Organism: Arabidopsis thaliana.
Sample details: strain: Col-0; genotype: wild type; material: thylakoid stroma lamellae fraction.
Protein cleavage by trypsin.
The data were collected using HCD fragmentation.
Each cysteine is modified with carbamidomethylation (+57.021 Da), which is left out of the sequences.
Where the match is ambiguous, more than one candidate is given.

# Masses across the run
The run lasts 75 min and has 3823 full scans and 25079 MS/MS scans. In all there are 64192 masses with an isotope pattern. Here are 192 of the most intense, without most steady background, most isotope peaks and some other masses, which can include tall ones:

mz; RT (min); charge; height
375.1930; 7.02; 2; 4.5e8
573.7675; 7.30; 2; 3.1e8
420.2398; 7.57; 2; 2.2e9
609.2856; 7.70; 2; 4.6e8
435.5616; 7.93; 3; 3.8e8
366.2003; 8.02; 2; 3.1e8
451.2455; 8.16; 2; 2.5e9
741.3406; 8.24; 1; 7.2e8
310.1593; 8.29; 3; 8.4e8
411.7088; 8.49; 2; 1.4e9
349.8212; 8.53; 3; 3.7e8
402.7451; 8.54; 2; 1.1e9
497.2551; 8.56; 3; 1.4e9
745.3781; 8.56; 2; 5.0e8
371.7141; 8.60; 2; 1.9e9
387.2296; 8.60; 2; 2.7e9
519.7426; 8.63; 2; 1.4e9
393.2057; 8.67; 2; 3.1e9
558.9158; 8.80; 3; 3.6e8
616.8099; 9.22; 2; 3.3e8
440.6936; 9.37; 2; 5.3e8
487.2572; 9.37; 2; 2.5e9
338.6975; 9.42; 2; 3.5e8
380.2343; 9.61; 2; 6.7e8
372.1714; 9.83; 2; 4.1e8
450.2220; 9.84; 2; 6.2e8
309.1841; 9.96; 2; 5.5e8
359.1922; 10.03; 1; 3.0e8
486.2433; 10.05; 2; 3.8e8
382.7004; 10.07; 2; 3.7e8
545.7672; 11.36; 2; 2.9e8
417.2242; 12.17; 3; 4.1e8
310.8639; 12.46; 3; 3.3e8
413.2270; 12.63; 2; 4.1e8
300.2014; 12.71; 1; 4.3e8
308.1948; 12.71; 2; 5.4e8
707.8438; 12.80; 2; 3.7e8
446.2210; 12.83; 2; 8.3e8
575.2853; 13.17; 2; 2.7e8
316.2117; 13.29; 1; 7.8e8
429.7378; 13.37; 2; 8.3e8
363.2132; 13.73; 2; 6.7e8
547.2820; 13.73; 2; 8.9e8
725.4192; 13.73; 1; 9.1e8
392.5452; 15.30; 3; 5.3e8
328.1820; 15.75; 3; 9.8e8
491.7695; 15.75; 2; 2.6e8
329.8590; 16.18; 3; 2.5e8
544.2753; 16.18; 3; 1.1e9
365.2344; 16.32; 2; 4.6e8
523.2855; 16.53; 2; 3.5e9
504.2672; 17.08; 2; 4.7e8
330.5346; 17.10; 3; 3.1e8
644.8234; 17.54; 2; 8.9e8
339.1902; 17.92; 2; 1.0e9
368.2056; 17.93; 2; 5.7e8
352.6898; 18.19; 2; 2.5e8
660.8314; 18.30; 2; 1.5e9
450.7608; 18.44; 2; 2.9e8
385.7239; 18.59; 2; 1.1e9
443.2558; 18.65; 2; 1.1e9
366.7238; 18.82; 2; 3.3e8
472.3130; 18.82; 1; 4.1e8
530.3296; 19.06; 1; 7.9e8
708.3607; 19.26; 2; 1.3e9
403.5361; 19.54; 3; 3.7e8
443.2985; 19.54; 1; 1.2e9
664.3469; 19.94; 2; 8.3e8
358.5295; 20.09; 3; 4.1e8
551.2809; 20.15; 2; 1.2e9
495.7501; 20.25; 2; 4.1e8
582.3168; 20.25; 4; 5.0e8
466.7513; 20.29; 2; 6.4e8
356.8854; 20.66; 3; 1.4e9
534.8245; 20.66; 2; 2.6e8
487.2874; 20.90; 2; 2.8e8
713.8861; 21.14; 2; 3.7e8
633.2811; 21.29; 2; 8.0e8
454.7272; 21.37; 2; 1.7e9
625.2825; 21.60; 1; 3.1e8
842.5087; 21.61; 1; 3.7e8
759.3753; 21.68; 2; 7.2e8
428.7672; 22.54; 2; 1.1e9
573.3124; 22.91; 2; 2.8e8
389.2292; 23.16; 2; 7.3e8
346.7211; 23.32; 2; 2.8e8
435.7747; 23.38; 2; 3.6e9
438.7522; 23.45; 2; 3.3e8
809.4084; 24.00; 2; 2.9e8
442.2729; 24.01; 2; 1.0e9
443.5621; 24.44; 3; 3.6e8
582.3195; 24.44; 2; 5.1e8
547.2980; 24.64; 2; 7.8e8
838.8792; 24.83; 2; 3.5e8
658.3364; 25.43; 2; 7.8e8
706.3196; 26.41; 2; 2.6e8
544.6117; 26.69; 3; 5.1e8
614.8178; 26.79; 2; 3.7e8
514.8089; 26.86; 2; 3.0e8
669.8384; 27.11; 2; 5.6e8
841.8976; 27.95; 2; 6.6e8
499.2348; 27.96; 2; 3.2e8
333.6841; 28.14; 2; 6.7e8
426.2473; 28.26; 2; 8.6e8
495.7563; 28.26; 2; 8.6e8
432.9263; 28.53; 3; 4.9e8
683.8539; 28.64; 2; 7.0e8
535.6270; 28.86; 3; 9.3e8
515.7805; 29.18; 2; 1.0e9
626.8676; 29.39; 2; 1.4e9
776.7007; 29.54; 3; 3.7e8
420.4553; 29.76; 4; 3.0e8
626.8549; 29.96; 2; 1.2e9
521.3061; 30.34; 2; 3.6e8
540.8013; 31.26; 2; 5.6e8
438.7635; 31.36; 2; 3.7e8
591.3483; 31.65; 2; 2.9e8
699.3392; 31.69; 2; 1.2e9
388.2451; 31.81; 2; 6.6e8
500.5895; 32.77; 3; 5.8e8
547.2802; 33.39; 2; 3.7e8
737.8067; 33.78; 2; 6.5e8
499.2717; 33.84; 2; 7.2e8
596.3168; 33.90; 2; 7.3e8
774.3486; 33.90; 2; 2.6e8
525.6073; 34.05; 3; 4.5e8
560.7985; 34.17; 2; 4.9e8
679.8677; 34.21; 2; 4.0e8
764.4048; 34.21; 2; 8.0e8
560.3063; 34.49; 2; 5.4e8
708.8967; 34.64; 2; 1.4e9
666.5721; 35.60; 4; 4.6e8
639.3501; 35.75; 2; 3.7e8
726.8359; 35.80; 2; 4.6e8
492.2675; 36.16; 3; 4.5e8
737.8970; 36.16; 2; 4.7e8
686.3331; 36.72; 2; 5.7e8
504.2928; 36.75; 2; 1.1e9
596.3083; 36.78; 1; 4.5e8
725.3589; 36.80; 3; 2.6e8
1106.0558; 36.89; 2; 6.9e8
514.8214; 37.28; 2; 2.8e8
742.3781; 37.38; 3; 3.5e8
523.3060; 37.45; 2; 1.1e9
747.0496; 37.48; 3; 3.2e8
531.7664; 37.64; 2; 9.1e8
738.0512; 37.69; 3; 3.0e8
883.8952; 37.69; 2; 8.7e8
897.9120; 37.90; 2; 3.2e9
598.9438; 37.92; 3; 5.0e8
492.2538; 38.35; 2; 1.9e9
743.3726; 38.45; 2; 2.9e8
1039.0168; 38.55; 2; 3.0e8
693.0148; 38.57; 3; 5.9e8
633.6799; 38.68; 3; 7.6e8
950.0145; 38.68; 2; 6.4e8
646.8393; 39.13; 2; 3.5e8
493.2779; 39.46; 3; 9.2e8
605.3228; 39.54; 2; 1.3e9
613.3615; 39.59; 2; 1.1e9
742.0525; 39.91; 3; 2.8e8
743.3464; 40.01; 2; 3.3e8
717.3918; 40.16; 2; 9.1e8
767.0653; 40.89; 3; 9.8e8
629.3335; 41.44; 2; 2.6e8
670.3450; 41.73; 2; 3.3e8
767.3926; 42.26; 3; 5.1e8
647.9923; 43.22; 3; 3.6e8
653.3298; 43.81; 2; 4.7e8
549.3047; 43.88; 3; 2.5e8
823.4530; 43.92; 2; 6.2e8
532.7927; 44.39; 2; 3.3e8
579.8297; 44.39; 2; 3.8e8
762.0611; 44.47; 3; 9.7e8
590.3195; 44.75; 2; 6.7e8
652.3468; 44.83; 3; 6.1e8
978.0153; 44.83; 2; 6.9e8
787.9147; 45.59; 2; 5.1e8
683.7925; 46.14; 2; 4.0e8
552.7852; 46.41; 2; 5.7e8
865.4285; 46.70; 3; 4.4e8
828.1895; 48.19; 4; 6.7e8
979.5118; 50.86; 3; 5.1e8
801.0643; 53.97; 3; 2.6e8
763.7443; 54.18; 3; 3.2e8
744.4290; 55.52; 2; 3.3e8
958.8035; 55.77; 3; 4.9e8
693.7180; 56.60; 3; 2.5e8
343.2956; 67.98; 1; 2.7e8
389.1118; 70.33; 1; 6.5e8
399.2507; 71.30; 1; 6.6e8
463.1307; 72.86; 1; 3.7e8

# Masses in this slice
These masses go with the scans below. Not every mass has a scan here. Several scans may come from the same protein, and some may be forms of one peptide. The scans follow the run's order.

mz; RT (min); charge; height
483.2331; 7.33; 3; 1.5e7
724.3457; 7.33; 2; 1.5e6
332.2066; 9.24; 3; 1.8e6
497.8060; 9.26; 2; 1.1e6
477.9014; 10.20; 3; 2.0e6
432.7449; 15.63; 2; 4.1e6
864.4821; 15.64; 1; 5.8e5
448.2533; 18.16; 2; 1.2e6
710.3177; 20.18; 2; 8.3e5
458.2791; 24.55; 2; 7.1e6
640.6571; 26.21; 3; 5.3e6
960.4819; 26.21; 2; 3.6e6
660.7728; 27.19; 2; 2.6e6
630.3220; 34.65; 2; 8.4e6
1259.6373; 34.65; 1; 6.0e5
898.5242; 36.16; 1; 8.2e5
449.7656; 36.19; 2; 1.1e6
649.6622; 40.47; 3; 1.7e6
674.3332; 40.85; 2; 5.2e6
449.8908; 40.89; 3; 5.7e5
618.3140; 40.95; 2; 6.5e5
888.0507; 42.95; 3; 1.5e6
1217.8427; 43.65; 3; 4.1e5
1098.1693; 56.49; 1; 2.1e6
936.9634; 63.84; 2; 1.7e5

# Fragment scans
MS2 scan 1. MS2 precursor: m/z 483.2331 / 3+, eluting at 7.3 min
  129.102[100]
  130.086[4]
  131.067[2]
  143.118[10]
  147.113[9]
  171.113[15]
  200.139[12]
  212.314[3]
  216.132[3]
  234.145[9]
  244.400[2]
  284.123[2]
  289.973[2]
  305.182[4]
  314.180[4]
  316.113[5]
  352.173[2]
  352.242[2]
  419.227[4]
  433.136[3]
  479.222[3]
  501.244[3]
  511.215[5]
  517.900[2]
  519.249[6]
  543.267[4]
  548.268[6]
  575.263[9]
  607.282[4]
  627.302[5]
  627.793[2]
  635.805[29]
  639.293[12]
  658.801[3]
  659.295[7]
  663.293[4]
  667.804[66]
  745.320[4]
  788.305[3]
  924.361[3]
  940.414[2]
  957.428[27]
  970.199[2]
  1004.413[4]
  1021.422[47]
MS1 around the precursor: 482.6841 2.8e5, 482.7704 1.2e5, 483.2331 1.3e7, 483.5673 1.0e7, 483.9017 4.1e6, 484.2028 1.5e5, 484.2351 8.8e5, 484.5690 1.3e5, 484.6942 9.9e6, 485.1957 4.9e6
Peak labels: 147.113 [y1+ +K] | 234.145 [y2+ +S] | 305.182 [y3+ +A] | 419.227 [y4+ +N] | 548.268 [y5+ +E] | 663.293 [y6+ +D] | 1021.422 [y9+ +PNM(ox)] | 511.215 [y9++] | 575.263 [y10++ +K] | 639.293 [y12++ +GA] | 667.804 [y13++ +G] | 171.113 [b2+ +LG] | 129.102 [y1-H2O+] | 130.086 [y1-NH3+] | 216.132 [y2-H2O+] | 957.428 [y9-CH4SO+] | 543.267 [y10-CH4SO++] | 635.805 [y13-CH4SO++] | 658.801 [y13-H2O++] | 659.295 [y13-NH3++] | 143.118 [a2+] | 200.139 [a3+] | 314.180 [int(GGAK)]
Possible sequences: {"LGGAKPNM(ox)DENASK": 0.99}
From: Inner membrane protein ALBINO3, chloroplastic (ALB3, Q8LBP4)

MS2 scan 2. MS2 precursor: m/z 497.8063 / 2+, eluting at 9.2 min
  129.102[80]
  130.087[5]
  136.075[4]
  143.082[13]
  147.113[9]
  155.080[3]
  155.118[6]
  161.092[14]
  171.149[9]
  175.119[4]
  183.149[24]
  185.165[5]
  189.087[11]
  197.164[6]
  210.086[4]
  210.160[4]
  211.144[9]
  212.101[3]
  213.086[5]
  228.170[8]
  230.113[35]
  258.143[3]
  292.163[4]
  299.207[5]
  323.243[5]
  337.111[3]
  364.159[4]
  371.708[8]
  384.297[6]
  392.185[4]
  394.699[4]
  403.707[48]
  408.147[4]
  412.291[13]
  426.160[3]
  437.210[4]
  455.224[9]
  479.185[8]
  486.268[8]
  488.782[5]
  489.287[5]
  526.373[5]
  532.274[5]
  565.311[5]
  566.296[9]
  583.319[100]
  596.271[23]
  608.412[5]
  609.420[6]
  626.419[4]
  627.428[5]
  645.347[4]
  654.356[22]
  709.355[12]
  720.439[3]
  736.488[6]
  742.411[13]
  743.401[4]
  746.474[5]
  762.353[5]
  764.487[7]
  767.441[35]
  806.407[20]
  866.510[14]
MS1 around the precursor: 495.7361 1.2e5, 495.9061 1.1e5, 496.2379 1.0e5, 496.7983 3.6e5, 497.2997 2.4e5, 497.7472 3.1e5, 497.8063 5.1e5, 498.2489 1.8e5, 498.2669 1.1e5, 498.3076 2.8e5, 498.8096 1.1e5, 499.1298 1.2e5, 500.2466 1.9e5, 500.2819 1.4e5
Peak labels: 147.113 [y1+ +K] | 486.268 [y4+ +PNQ] | 583.319 [y5+ +P] | 292.163 [y5++] | 654.356 [y6+ +A] | 767.441 [y7+ +L] | 866.510 [y8+ +V] | 228.170 [b2+ +KV] | 412.291 [b4+ +LA] | 720.439 [b7+ +PPN] | 129.102 [y1-H2O+] | 130.087 [y1-NH3+] | 258.143 [y2-NH3+] | 566.296 [y5-NH3+] | 210.160 [b2-H2O+] | 211.144 [b2-NH3+] | 323.243 [b3-H2O+] | 384.297 [a4+] | 489.287 [precursor-NH3++] | 437.210 [int(PPNQ)]
Possible sequences: {"KVLAPPNQK": 0.99}
From: PsbP-like protein 1, chloroplastic (PPL1, P82538)

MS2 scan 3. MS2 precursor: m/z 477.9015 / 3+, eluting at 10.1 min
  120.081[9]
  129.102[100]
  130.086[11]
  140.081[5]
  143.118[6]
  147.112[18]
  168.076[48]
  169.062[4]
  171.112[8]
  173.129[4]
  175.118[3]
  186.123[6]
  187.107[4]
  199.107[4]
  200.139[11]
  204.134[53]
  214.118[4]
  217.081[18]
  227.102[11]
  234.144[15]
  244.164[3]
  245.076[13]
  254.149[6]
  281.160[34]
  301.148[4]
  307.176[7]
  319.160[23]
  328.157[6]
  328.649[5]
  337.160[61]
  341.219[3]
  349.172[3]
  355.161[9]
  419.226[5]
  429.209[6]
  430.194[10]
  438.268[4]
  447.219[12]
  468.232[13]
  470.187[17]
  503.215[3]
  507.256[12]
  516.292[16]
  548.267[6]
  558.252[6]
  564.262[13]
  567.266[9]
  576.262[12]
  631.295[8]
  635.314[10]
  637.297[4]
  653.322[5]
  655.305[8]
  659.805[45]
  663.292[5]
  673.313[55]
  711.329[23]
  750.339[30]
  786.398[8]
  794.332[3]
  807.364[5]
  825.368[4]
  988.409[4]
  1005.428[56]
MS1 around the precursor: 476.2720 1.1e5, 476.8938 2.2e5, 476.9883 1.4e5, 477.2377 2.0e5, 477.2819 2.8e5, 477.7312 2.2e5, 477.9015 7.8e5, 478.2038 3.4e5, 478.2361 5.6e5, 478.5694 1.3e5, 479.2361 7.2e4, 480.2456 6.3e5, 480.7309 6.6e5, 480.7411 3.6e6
Relative to scan 1, the neutral mass is about 15.99 Da lighter. Shared peaks include that scan's b2+, y1+, y2+, y4+, y5+ and y6+. Moved by the same mass, divided by the ion's charge: scan 1's y9+ to 1005.428, y9++ to 503.215, y10++ to 567.266, y12++ to 631.295, y13++ to 659.805.
Peak labels: 147.112 [y1+ +K] | 234.144 [y2+ +S] | 419.226 [y4+ +NA] | 548.267 [y5+ +E] | 663.292 [y6+ +D] | 794.332 [y7+ +M] | 1005.428 [y9+ +PN] | 503.215 [y9++] | 567.266 [y10++ +K] | 631.295 [y12++ +GA] | 659.805 [y13++ +G] | 171.112 [b2+ +LG] | 564.262 [b11++] | 129.102 [y1-H2O+] | 130.086 [y1-NH3+] | 988.409 [y9-NH3+] | 281.160 [b4-H2O+] | 254.149 [b6-NH3++] | 143.118 [a2+] | 200.139 [a3+]
Possible sequences: {"LGGAKPNMDENASK": 0.99}
From: Inner membrane protein ALBINO3, chloroplastic (ALB3, Q8LBP4)

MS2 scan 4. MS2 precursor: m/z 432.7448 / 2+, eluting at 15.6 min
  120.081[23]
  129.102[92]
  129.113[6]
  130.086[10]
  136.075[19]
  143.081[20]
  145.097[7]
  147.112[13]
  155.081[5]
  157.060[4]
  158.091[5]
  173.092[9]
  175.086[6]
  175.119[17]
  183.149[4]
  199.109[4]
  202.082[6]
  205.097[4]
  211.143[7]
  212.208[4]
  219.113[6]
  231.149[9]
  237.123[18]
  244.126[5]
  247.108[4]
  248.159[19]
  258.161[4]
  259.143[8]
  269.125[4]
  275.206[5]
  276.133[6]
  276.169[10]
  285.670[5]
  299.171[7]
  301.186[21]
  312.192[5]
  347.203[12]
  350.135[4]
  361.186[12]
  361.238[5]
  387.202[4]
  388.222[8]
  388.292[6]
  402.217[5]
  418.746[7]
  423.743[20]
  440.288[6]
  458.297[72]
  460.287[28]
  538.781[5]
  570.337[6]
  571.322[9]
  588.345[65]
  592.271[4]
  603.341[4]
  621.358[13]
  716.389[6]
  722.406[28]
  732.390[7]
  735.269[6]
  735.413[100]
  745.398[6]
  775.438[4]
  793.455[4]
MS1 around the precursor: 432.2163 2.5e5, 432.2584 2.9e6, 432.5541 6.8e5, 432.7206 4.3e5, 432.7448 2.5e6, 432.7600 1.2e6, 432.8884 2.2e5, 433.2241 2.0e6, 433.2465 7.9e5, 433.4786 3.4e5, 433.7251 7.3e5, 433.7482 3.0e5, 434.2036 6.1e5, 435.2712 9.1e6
Peak labels: 147.112 [y1+ +K] | 248.159 [y2+ +T] | 361.238 [y3+ +L] | 458.297 [y4+ +P] | 621.358 [y5+ +Y] | 722.406 [y6+ +T] | 143.081 [b2+ +AA] | 244.126 [b3+ +T] | 129.102 [y1-H2O+] | 130.086 [y1-NH3+] | 440.288 [y4-H2O+] | 603.341 [y5-H2O+] | 775.438 [y7-H2O+] | 388.222 [y7-H2O++] | 423.743 [precursor-H2O++] | 312.192 [int(PLT)] | 136.075 [Imm-Y]
Possible sequences: {"AATYPLTK": 0.99}
From: Inner membrane protein ALBINO3, chloroplastic (ALB3, Q8LBP4)

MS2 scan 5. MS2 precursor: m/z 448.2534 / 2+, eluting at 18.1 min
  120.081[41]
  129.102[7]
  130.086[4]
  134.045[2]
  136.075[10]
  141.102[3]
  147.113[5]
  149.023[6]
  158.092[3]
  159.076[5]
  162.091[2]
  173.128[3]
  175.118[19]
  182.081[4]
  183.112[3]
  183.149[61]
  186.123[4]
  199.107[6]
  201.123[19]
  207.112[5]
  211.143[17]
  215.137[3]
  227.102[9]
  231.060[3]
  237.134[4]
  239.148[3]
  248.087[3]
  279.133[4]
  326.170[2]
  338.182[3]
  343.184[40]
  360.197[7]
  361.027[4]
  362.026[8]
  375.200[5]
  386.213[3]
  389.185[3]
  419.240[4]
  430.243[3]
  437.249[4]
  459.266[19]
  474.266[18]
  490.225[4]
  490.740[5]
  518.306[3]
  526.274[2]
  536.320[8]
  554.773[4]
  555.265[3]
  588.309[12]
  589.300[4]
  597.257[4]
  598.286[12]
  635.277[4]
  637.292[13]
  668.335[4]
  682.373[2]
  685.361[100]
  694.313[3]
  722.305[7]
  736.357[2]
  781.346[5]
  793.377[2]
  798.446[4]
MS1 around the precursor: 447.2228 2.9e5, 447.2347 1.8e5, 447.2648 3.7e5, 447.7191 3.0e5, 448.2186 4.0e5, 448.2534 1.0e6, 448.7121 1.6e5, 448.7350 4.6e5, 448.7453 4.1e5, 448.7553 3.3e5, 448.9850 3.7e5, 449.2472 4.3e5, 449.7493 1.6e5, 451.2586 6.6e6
Peak labels: 175.118 [y1+ +R] | 360.197 [y3+ +GQ] | 459.266 [y4+ +V] | 588.309 [y5+ +E] | 685.361 [y6+ +P] | 343.184 [y6++] | 798.446 [y7+ +L] | 211.143 [b2+ +PL] | 158.092 [y1-NH3+] | 668.335 [y6-NH3+] | 183.149 [a2+] | 199.107 [int(PE-CO)] | 227.102 [int(PE)] | 326.170 [int(PEV)]
Possible sequences: {"PLPEVGQR": 0.99}
From: Inner membrane protein ALBINO3, chloroplastic (ALB3, Q8LBP4)

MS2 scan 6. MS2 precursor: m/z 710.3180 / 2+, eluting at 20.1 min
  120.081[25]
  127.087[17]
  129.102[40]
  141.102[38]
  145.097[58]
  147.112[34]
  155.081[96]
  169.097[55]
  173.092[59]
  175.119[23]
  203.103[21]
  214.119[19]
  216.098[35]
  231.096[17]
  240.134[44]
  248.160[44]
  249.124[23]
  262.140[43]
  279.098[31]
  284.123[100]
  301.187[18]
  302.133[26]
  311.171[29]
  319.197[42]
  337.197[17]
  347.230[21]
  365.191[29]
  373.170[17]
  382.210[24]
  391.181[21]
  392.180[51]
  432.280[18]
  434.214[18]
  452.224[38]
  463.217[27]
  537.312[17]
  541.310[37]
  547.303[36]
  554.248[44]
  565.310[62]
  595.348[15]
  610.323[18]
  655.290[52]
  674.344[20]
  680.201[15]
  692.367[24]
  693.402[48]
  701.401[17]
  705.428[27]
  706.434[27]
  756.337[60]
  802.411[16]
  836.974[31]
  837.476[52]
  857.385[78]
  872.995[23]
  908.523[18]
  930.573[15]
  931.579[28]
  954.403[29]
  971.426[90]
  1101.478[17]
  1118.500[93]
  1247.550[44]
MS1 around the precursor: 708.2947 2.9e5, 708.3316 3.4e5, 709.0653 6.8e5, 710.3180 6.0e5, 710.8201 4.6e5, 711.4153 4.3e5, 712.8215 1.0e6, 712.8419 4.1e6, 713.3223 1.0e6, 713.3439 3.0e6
Peak labels: 147.112 [y1+ +K] | 262.140 [y2+ +D] | 391.181 [y3+ +E] | 554.248 [y4+ +Y] | 655.290 [y5+ +T] | 756.337 [y6+ +T] | 857.385 [y7+ +T] | 971.426 [y8+ +N] | 1118.500 [y9+ +F] | 1247.550 [y10+ +E] | 173.092 [b2+ +AT] | 302.133 [b3+ +E] | 129.102 [y1-H2O+] | 373.170 [y3-H2O+] | 954.403 [y8-NH3+] | 1101.478 [y9-NH3+] | 155.081 [b2-H2O+] | 284.123 [b3-H2O+] | 145.097 [a2+] | 203.103 [int(TT)] | 216.098 [int(NT)] | 231.096 [int(TE)] | 120.081 [Imm-F]
Possible sequences: {"ATEFNTTTYEDK": 0.99}
From: Beta-amylase 6 (BAM6, Q8L762)

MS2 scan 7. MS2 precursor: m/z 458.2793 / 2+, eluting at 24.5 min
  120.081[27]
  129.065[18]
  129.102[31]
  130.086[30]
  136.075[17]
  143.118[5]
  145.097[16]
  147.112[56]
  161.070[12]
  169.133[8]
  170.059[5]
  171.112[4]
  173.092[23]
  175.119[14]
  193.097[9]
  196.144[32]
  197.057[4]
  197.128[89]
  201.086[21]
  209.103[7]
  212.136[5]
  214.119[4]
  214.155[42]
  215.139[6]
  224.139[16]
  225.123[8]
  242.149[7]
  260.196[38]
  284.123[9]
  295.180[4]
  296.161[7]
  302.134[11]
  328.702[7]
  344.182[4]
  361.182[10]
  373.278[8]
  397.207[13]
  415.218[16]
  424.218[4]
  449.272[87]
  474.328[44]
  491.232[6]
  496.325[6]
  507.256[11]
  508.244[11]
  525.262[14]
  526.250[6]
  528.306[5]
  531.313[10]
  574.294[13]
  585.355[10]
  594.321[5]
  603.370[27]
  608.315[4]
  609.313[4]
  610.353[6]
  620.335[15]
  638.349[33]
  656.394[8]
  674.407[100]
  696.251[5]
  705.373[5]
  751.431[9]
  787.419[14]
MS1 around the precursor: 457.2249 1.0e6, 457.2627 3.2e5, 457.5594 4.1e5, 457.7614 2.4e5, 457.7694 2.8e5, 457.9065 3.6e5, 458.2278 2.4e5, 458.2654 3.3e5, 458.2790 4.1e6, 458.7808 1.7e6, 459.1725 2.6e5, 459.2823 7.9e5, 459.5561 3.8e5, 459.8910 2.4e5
Peak labels: 147.112 [y1+ +K] | 260.196 [y2+ +I] | 373.278 [y3+ +L] | 474.328 [y4+ +T] | 603.370 [y5+ +E] | 674.407 [y6+ +A] | 242.149 [b2+ +QI] | 129.102 [y1-H2O+] | 130.086 [y1-NH3+] | 585.355 [y5-H2O+] | 656.394 [y6-H2O+] | 328.702 [y6-H2O++] | 224.139 [b2-H2O+] | 225.123 [b2-NH3+] | 296.161 [b3-NH3+] | 424.218 [b4-H2O+] | 525.262 [b5-H2O+] | 526.250 [b5-NH3+] | 638.349 [b6-H2O+] | 751.431 [b7-H2O+] | 214.155 [a2+] | 449.272 [precursor-H2O++] | 173.092 [int(AE-CO)] | 197.128 [int(TL-H2O)] | 201.086 [int(AE)] | 215.139 [int(TL)] | 284.123 [int(AET-H2O)] | 302.134 [int(AET)] | 344.182 [int(ETL)] | 415.218 [int(IAET)]
Possible sequences: {"QIAETLIK": 0.99}
From: PsbP-like protein 1, chloroplastic (PPL1, P82538)

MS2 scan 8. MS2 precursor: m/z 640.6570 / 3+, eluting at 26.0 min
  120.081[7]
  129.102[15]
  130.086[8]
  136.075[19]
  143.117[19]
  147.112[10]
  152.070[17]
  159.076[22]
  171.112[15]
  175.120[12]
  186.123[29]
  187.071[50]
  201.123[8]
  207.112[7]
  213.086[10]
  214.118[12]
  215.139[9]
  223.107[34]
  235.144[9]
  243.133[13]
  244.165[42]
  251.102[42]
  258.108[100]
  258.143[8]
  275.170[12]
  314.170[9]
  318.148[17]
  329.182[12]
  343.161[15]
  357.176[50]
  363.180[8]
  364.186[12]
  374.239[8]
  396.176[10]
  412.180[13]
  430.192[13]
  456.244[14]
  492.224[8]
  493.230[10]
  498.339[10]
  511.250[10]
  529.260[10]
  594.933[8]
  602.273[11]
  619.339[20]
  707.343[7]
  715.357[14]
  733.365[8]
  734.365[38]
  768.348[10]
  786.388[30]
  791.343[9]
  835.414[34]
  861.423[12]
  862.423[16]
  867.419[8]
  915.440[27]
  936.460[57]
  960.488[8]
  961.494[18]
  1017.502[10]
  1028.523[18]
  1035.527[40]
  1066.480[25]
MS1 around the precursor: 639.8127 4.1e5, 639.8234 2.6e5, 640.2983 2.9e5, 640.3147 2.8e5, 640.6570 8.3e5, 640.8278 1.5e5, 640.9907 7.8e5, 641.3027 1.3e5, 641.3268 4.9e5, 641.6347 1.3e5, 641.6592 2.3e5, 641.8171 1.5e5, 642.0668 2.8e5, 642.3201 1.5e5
Peak labels: 147.112 [y1+ +K] | 275.170 [y2+ +Q] | 374.239 [y3+ +V] | 619.339 [y6+ +SSA] | 734.365 [y7+ +D] | 835.414 [y8+ +T] | 936.460 [y9+ +T] | 1035.527 [y10+ +V] | 187.071 [b2+ +DA] | 258.108 [b3+ +A] | 357.176 [b4+ +V] | 456.244 [b5+ +V] | 129.102 [y1-H2O+] | 130.086 [y1-NH3+] | 258.143 [y2-NH3+] | 768.348 [b9-H2O+] | 867.419 [b10-H2O+] | 159.076 [a2+] | 329.182 [a4+] | 143.117 [int(AV-CO)] | 171.112 [int(AV)] | 201.123 [int(VT)] | 343.161 [int(VGAD)]
Possible sequences: {"DAAVVGADSVVTTDSSAVQK": 0.99}
From: Inner membrane protein ALBINO3, chloroplastic (ALB3, Q8LBP4)

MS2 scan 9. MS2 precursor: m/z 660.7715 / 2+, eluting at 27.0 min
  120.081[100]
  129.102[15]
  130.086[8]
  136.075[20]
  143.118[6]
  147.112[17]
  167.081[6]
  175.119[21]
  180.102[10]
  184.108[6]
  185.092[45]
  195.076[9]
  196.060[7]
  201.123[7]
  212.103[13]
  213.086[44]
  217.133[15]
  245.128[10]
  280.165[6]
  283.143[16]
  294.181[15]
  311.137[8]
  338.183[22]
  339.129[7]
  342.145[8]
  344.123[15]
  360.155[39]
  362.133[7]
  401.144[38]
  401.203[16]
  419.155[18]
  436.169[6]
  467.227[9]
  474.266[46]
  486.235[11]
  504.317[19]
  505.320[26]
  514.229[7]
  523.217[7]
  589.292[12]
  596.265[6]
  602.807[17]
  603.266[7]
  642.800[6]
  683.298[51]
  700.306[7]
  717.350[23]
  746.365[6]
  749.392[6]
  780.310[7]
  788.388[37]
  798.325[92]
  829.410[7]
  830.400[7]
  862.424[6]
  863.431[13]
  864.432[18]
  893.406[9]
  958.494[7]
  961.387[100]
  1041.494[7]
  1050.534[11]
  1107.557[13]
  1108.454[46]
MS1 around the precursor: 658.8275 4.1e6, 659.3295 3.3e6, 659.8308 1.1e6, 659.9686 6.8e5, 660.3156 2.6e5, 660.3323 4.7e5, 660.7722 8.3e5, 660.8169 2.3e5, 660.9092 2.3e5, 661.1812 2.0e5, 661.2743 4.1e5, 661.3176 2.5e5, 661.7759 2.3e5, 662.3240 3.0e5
Peak labels: 175.119 [y1+ +R] | 338.183 [y2+ +Y] | 467.227 [y3+ +E] | 596.265 [y4+ +E] | 683.298 [y5+ +S] | 798.325 [y6+ +D] | 961.387 [y7+ +Y] | 1108.454 [y8+ +F] | 603.266 [y9++ +P] | 213.086 [b2+ +DP] | 360.155 [b3+ +F] | 523.217 [b4+ +Y] | 780.310 [y6-H2O+] | 195.076 [b2-H2O+] | 342.145 [b3-H2O+] | 185.092 [a2+] | 217.133 [int(PF-CO)] | 245.128 [int(PF)] | 283.143 [int(FY-CO)] | 311.137 [int(FY)] | 120.081 [Imm-F] | 136.075 [Imm-Y]
Possible sequences: {"DPFYDSEEYR": 0.99}
From: Photosynthetic NDH subunit of subcomplex B 4, chloroplastic (PNSB4, Q8RXS1)

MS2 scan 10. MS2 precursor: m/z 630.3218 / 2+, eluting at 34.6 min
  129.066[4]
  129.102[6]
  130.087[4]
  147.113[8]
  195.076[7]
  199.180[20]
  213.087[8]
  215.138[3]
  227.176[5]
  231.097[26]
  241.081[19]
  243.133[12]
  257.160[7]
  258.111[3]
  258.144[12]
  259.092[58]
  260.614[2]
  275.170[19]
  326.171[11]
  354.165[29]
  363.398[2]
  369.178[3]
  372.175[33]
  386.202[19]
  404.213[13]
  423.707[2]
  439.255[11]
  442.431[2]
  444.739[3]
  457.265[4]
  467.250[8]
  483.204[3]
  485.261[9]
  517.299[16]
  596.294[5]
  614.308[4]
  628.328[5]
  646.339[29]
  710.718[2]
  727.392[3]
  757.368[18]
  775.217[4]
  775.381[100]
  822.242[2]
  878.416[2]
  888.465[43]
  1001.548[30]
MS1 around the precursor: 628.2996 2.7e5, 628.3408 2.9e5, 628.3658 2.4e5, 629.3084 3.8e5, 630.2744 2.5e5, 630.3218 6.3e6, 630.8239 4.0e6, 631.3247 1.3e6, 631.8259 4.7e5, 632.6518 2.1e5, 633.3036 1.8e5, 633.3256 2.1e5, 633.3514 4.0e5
Peak labels: 147.113 [y1+ +K] | 275.170 [y2+ +Q] | 404.213 [y3+ +E] | 517.299 [y4+ +I] | 646.339 [y5+ +E] | 775.381 [y6+ +E] | 888.465 [y7+ +I] | 444.739 [y7++] | 1001.548 [y8+ +L] | 259.092 [b2+ +EE] | 372.175 [b3+ +L] | 485.261 [b4+ +I] | 129.102 [y1-H2O+] | 130.087 [y1-NH3+] | 257.160 [y2-H2O+] | 258.144 [y2-NH3+] | 386.202 [y3-H2O+] | 628.328 [y5-H2O+] | 757.368 [y6-H2O+] | 241.081 [b2-H2O+] | 354.165 [b3-H2O+] | 467.250 [b4-H2O+] | 596.294 [b5-H2O+] | 231.097 [a2+] | 457.265 [a4+] | 199.180 [int(LI-CO)] | 215.138 [int(EL-CO)] | 227.176 [int(LI)] | 243.133 [int(EL)]
Possible sequences: {"EELIEEIEQK": 0.99}
From: Photosynthetic NDH subunit of subcomplex B 4, chloroplastic (PNSB4, Q8RXS1)

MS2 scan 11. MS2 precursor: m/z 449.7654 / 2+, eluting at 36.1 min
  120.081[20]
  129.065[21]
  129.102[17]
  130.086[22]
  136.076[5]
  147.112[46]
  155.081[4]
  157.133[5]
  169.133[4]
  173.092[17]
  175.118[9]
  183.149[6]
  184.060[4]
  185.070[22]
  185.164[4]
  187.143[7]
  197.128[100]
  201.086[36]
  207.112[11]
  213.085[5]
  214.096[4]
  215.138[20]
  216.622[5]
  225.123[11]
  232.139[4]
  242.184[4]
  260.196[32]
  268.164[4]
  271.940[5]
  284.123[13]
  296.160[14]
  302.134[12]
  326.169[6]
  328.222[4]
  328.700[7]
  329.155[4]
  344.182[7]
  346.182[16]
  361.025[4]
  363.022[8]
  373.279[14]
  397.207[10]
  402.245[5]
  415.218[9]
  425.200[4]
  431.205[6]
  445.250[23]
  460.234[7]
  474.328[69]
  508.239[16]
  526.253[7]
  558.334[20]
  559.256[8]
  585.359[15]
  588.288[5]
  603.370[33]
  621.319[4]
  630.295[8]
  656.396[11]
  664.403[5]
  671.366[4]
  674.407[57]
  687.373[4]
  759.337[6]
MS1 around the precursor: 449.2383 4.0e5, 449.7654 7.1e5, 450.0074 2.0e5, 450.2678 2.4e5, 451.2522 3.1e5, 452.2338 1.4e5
Against scan 7, the neutral mass is about 17.03 Da lighter. The peaks in common include that scan's y1+, y2+, y3+, y4+, y5+ and y6+. Shifted by that mass: scan 7's b2+ to 225.123.
Peak labels: 147.112 [y1+ +K] | 260.196 [y2+ +I] | 373.279 [y3+ +L] | 474.328 [y4+ +T] | 603.370 [y5+ +E] | 674.407 [y6+ +A] | 225.123 [b2+ +(pyro)-QI] | 296.160 [b3+ +A] | 425.200 [b4+ +E] | 526.253 [b5+ +T] | 129.102 [y1-H2O+] | 130.086 [y1-NH3+] | 242.184 [y2-H2O+] | 585.359 [y5-H2O+] | 656.396 [y6-H2O+] | 328.700 [y6-H2O++] | 207.112 [b2-H2O+] | 508.239 [b5-H2O+] | 621.319 [b6-H2O+] | 197.128 [a2+] | 268.164 [a3+] | 397.207 [a4+] | 173.092 [int(AE-CO)] | 187.143 [int(TL-CO)] | 201.086 [int(AE)] | 215.138 [int(TL)] | 284.123 [int(AET-H2O)] | 302.134 [int(AET)] | 326.169 [int(ETL-H2O)] | 328.222 [int(TLI)] | 344.182 [int(ETL)] | 415.218 [int(IAET)]
Possible sequences: {"(pyro)-QIAETLIK": 0.99}
From: PsbP-like protein 1, chloroplastic (PPL1, P82538)

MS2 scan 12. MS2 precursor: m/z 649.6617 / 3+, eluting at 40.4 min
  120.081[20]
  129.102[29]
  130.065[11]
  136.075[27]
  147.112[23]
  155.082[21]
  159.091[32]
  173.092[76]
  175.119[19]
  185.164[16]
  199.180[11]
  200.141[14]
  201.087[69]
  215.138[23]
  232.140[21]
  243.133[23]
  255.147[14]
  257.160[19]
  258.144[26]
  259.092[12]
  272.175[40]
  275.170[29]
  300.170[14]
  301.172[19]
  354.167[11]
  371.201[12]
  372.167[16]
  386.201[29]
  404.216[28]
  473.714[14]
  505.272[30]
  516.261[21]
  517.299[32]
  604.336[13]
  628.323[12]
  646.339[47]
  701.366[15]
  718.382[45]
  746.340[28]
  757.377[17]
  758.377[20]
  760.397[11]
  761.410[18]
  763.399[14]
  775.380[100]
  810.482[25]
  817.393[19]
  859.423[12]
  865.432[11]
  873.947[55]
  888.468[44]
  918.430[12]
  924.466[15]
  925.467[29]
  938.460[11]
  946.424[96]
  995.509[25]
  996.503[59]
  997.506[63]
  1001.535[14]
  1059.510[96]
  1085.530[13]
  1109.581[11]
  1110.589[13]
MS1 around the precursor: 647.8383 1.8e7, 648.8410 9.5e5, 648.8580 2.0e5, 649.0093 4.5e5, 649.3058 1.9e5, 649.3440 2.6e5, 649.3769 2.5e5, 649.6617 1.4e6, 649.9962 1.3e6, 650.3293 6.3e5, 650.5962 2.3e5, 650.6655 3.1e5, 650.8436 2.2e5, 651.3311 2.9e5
Against scan 10, the neutral mass is about 687.33 Da heavier. Shared peaks include that scan's y1+, y2+, y3+, y4+, y5+, y6+, y7+ and y8+. Moved by the same mass: that scan's b2+ to 946.424 (b7+ here), b3+ to 1059.510 (b8+ here).
Peak labels: 147.112 [y1+ +K] | 275.170 [y2+ +Q] | 404.216 [y3+ +E] | 517.299 [y4+ +I] | 646.339 [y5+ +E] | 775.380 [y6+ +E] | 888.468 [y7+ +I] | 1001.535 [y8+ +L] | 873.947 [y13++] | 938.460 [y14++ +E] | 201.087 [b2+ +AE] | 817.393 [b6+] | 946.424 [b7+ +E] | 473.714 [b7++] | 1059.510 [b8+ +L] | 129.102 [y1-H2O+] | 257.160 [y2-H2O+] | 258.144 [y2-NH3+] | 386.201 [y3-H2O+] | 628.323 [y5-H2O+] | 757.377 [y6-H2O+] | 865.432 [y13-NH3++] | 173.092 [a2+] | 918.430 [a7+] | 215.138 [int(EL-CO)] | 243.133 [int(EL)] | 259.092 [int(EE)] | 159.091 [Imm-W]
Possible sequences: {"AELW(diox)REELIEEIEQK": 0.80, "something unlisted": 0.20}
From: Photosynthetic NDH subunit of subcomplex B 4, chloroplastic (PNSB4, Q8RXS1), if the peptide is right

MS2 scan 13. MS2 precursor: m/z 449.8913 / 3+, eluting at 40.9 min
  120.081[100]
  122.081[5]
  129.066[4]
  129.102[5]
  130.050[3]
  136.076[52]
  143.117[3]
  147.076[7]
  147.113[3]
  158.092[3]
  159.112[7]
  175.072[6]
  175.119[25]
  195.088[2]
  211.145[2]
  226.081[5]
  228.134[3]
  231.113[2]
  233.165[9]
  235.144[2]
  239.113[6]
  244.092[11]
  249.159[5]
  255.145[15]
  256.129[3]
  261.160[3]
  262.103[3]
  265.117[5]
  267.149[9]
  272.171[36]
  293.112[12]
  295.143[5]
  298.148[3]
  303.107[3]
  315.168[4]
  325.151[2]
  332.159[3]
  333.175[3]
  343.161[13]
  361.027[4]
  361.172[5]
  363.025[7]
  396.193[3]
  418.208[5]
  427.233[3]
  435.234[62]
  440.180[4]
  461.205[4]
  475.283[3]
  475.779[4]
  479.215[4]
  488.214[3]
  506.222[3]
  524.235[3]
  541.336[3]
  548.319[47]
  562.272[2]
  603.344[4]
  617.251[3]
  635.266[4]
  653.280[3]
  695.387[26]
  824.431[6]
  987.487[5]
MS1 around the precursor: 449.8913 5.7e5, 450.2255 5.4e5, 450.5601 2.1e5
Peak labels: 175.119 [y1+ +R] | 272.171 [y2+ +P] | 435.234 [y3+ +Y] | 548.319 [y4+ +L] | 695.387 [y5+ +F] | 824.431 [y6+ +E] | 987.487 [y7+ +Y] | 175.072 [b2+ +SS] | 262.103 [b3+ +S] | 361.172 [b4+ +V] | 524.235 [b5+ +Y] | 653.280 [b6+ +E] | 158.092 [y1-NH3+] | 255.145 [y2-NH3+] | 418.208 [y3-NH3+] | 244.092 [b3-H2O+] | 343.161 [b4-H2O+] | 506.222 [b5-H2O+] | 635.266 [b6-H2O+] | 147.076 [a2+] | 333.175 [a4+] | 233.165 [int(FL-CO)] | 261.160 [int(FL)] | 265.117 [int(YE-CO)] | 293.112 [int(YE)] | 440.180 [int(YEF)] | 479.215 [int(SVYE)] | 120.081 [Imm-F] | 136.076 [Imm-Y]
Possible sequences: {"SSSVYEFLYPR": 0.99}
From: Sec-independent protein translocase protein TATC, chloroplastic (TATC, Q9SJV5)

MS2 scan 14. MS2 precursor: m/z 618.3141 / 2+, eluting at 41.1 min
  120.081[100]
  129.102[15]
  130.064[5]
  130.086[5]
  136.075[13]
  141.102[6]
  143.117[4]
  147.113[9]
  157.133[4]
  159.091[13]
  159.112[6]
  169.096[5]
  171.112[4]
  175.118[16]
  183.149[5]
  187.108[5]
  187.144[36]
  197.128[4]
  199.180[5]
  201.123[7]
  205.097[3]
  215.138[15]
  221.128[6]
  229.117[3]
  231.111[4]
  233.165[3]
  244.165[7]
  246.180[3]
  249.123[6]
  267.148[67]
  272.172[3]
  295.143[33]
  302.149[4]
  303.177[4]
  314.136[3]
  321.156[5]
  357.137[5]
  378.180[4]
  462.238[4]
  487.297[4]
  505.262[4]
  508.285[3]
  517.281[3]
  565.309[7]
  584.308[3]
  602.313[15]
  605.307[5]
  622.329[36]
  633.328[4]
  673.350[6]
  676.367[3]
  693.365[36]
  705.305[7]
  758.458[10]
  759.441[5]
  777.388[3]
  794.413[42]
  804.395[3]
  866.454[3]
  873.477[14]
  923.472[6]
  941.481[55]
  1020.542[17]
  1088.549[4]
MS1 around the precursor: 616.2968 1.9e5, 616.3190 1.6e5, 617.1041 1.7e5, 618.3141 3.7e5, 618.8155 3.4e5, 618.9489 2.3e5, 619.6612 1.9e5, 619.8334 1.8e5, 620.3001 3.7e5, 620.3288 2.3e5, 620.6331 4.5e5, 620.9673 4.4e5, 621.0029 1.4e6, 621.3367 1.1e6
Peak labels: 175.118 [y1+ +R] | 508.285 [y4+ +GIY] | 565.309 [y5+ +G] | 622.329 [y6+ +G] | 693.365 [y7+ +A] | 794.413 [y8+ +T] | 941.481 [y9+ +F] | 1088.549 [y10+ +F] | 295.143 [b2+ +FF] | 321.156 [y2-NH3+] | 605.307 [y6-NH3+] | 777.388 [y8-NH3+] | 923.472 [y9-H2O+] | 462.238 [y9-H2O++] | 267.148 [a2+] | 143.117 [int(GI-CO)] | 171.112 [int(GI)] | 221.128 [int(FT-CO)] | 231.111 [int(FT-H2O)] | 249.123 [int(FT)] | 120.081 [Imm-F] | 136.075 [Imm-Y]
Possible sequences: {"FFFTAGGGIYR": 0.99}
From: Uncharacterized protein (At5g62140, A0A654GDA3)

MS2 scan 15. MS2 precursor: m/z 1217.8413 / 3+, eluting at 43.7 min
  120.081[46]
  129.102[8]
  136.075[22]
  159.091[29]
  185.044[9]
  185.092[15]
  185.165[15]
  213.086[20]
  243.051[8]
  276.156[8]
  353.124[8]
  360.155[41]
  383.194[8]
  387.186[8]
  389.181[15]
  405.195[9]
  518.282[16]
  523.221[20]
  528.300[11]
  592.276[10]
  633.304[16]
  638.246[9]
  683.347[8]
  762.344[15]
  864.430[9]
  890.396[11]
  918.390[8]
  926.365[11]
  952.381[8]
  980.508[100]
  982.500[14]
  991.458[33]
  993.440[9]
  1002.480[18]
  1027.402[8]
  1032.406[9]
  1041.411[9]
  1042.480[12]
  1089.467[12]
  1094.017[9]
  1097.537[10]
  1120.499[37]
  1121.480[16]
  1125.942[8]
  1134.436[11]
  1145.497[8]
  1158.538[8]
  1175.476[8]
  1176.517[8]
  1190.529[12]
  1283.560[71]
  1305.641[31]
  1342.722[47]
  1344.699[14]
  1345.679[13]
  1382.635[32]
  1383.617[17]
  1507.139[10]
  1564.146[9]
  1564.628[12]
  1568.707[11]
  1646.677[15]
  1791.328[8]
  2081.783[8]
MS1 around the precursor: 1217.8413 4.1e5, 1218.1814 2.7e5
Peak labels: 276.156 [y2+ +EK] | 405.195 [y3+ +E] | 518.282 [y4+ +I] | 633.304 [y5+ +D] | 762.344 [y6+ +E] | 890.396 [y7+ +Q] | 991.458 [y8+ +T] | 1120.499 [y9+ +E] | 1283.560 [y10+ +Y] | 1382.635 [y11+ +V] | 1568.707 [y12+ +W] | 1564.146 [y27++] | 213.086 [b2+ +DP] | 360.155 [b3+ +F] | 523.221 [b4+ +Y] | 638.246 [b5+ +D] | 2081.783 [b19+] | 1041.411 [b19++] | 1134.436 [b20++ +W] | 129.102 [y1-H2O+] | 387.186 [y3-H2O+] | 1032.406 [b19-H2O++] | 1125.942 [b20-NH3++] | 1175.476 [b21-NH3++] | 185.092 [a2+] | 120.081 [Imm-F] | 136.075 [Imm-Y] | 159.091 [Imm-W]
Possible sequences: {"DPFYDSEEYRGDGGDGTGYWVYETQEDIEEK picked at isotope +2": 0.99}
From: Photosynthetic NDH subunit of subcomplex B 4, chloroplastic (PNSB4, Q8RXS1)

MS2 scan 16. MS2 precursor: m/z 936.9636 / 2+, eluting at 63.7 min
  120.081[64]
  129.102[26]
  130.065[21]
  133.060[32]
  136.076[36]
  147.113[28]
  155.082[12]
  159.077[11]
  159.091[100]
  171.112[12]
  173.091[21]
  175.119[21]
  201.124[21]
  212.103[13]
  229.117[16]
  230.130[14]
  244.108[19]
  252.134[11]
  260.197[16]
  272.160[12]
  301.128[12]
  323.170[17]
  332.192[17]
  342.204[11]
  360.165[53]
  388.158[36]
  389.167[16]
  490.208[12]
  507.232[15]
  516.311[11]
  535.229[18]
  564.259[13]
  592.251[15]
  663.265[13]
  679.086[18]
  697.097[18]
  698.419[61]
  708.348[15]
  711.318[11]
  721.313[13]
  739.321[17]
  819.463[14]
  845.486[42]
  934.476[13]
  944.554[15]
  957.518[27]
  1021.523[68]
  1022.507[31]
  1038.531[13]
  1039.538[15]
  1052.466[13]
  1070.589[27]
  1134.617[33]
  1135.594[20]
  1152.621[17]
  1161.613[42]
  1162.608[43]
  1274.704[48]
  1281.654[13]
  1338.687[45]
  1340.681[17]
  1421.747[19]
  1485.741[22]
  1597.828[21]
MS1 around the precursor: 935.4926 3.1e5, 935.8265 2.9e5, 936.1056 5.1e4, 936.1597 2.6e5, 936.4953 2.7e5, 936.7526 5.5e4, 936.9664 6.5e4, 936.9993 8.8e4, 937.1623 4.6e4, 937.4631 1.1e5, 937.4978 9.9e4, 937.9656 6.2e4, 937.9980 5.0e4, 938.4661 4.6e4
Peak labels: 147.113 [y1+ +K] | 260.197 [y2+ +L] | 819.463 [y7+] | 934.476 [y8+ +D] | 1021.523 [y9+ +S] | 1134.617 [y10+ +I] | 1281.654 [y11+ +F] | 1338.687 [y12+ +G] | 1485.741 [y13+ +F] | 388.158 [b4+] | 535.229 [b5+ +F] | 592.251 [b6+ +G] | 739.321 [b7+ +F] | 129.102 [y1-H2O+] | 957.518 [y9-CH4SO+] | 1274.704 [y12-CH4SO+] | 721.313 [b7-H2O+] | 360.165 [a4+] | 507.232 [a5+] | 564.259 [a6+] | 301.128 [int(GGW)] | 342.204 [int(ELV)] | 120.081 [Imm-F] | 159.091 [Imm-W]
Possible sequences: {"SGGWFGFISDAM(ox)ELVLK": 0.99}
From: Inner membrane protein ALBINO3, chloroplastic (ALB3, Q8LBP4)

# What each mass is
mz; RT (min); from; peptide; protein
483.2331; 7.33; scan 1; LGGAKPNM(ox)DENASK; ALB3
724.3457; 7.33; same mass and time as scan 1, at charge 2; LGGAKPNM(ox)DENASK; ALB3
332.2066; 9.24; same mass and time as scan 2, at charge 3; KVLAPPNQK; PPL1
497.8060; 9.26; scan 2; KVLAPPNQK; PPL1
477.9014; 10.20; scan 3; LGGAKPNMDENASK; ALB3
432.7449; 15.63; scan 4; AATYPLTK; ALB3
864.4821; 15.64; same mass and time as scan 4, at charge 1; AATYPLTK; ALB3
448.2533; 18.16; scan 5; PLPEVGQR; ALB3
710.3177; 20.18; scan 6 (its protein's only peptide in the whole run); ATEFNTTTYEDK; BAM6 (rests on one peptide)
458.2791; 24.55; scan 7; QIAETLIK; PPL1
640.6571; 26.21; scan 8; DAAVVGADSVVTTDSSAVQK; ALB3
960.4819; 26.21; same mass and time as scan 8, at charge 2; DAAVVGADSVVTTDSSAVQK; ALB3
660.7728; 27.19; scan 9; DPFYDSEEYR; PNSB4
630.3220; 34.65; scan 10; EELIEEIEQK; PNSB4
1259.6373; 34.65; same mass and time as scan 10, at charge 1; EELIEEIEQK; PNSB4
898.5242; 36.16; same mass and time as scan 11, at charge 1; (pyro)-QIAETLIK; PPL1
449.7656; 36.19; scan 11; (pyro)-QIAETLIK; PPL1
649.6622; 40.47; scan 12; AELW(diox)REELIEEIEQK (uncertain); PNSB4, if the peptide is right
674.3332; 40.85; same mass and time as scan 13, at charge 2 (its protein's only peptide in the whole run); SSSVYEFLYPR; TATC (rests on one peptide)
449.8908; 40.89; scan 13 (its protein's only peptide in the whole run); SSSVYEFLYPR; TATC (rests on one peptide)
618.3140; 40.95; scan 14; FFFTAGGGIYR; Uncharacterized protein (A0A654GDA3)
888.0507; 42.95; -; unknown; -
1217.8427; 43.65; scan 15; DPFYDSEEYRGDGGDGTGYWVYETQEDIEEK picked at isotope +2; PNSB4
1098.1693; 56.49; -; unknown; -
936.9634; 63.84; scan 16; SGGWFGFISDAM(ox)ELVLK; ALB3

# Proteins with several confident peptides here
- Scans 1, 3, 4, 5, 8 and 16: 5 peptides of Inner membrane protein ALBINO3, chloroplastic (ALB3, Q8LBP4). These scans cover residues 89-125, 153-160, 355-368 and 444-451 of its 462 residues.
- Scans 2, 7 and 11: 2 peptides of PsbP-like protein 1, chloroplastic (PPL1, P82538). These scans cover residues 141-157 of its 230 residues.
- Scans 9, 10 and 15: 3 peptides of Photosynthetic NDH subunit of subcomplex B 4, chloroplastic (PNSB4, Q8RXS1). These scans cover residues 115-145 and 153-162 of its 175 residues. Scan 12 may belong here too.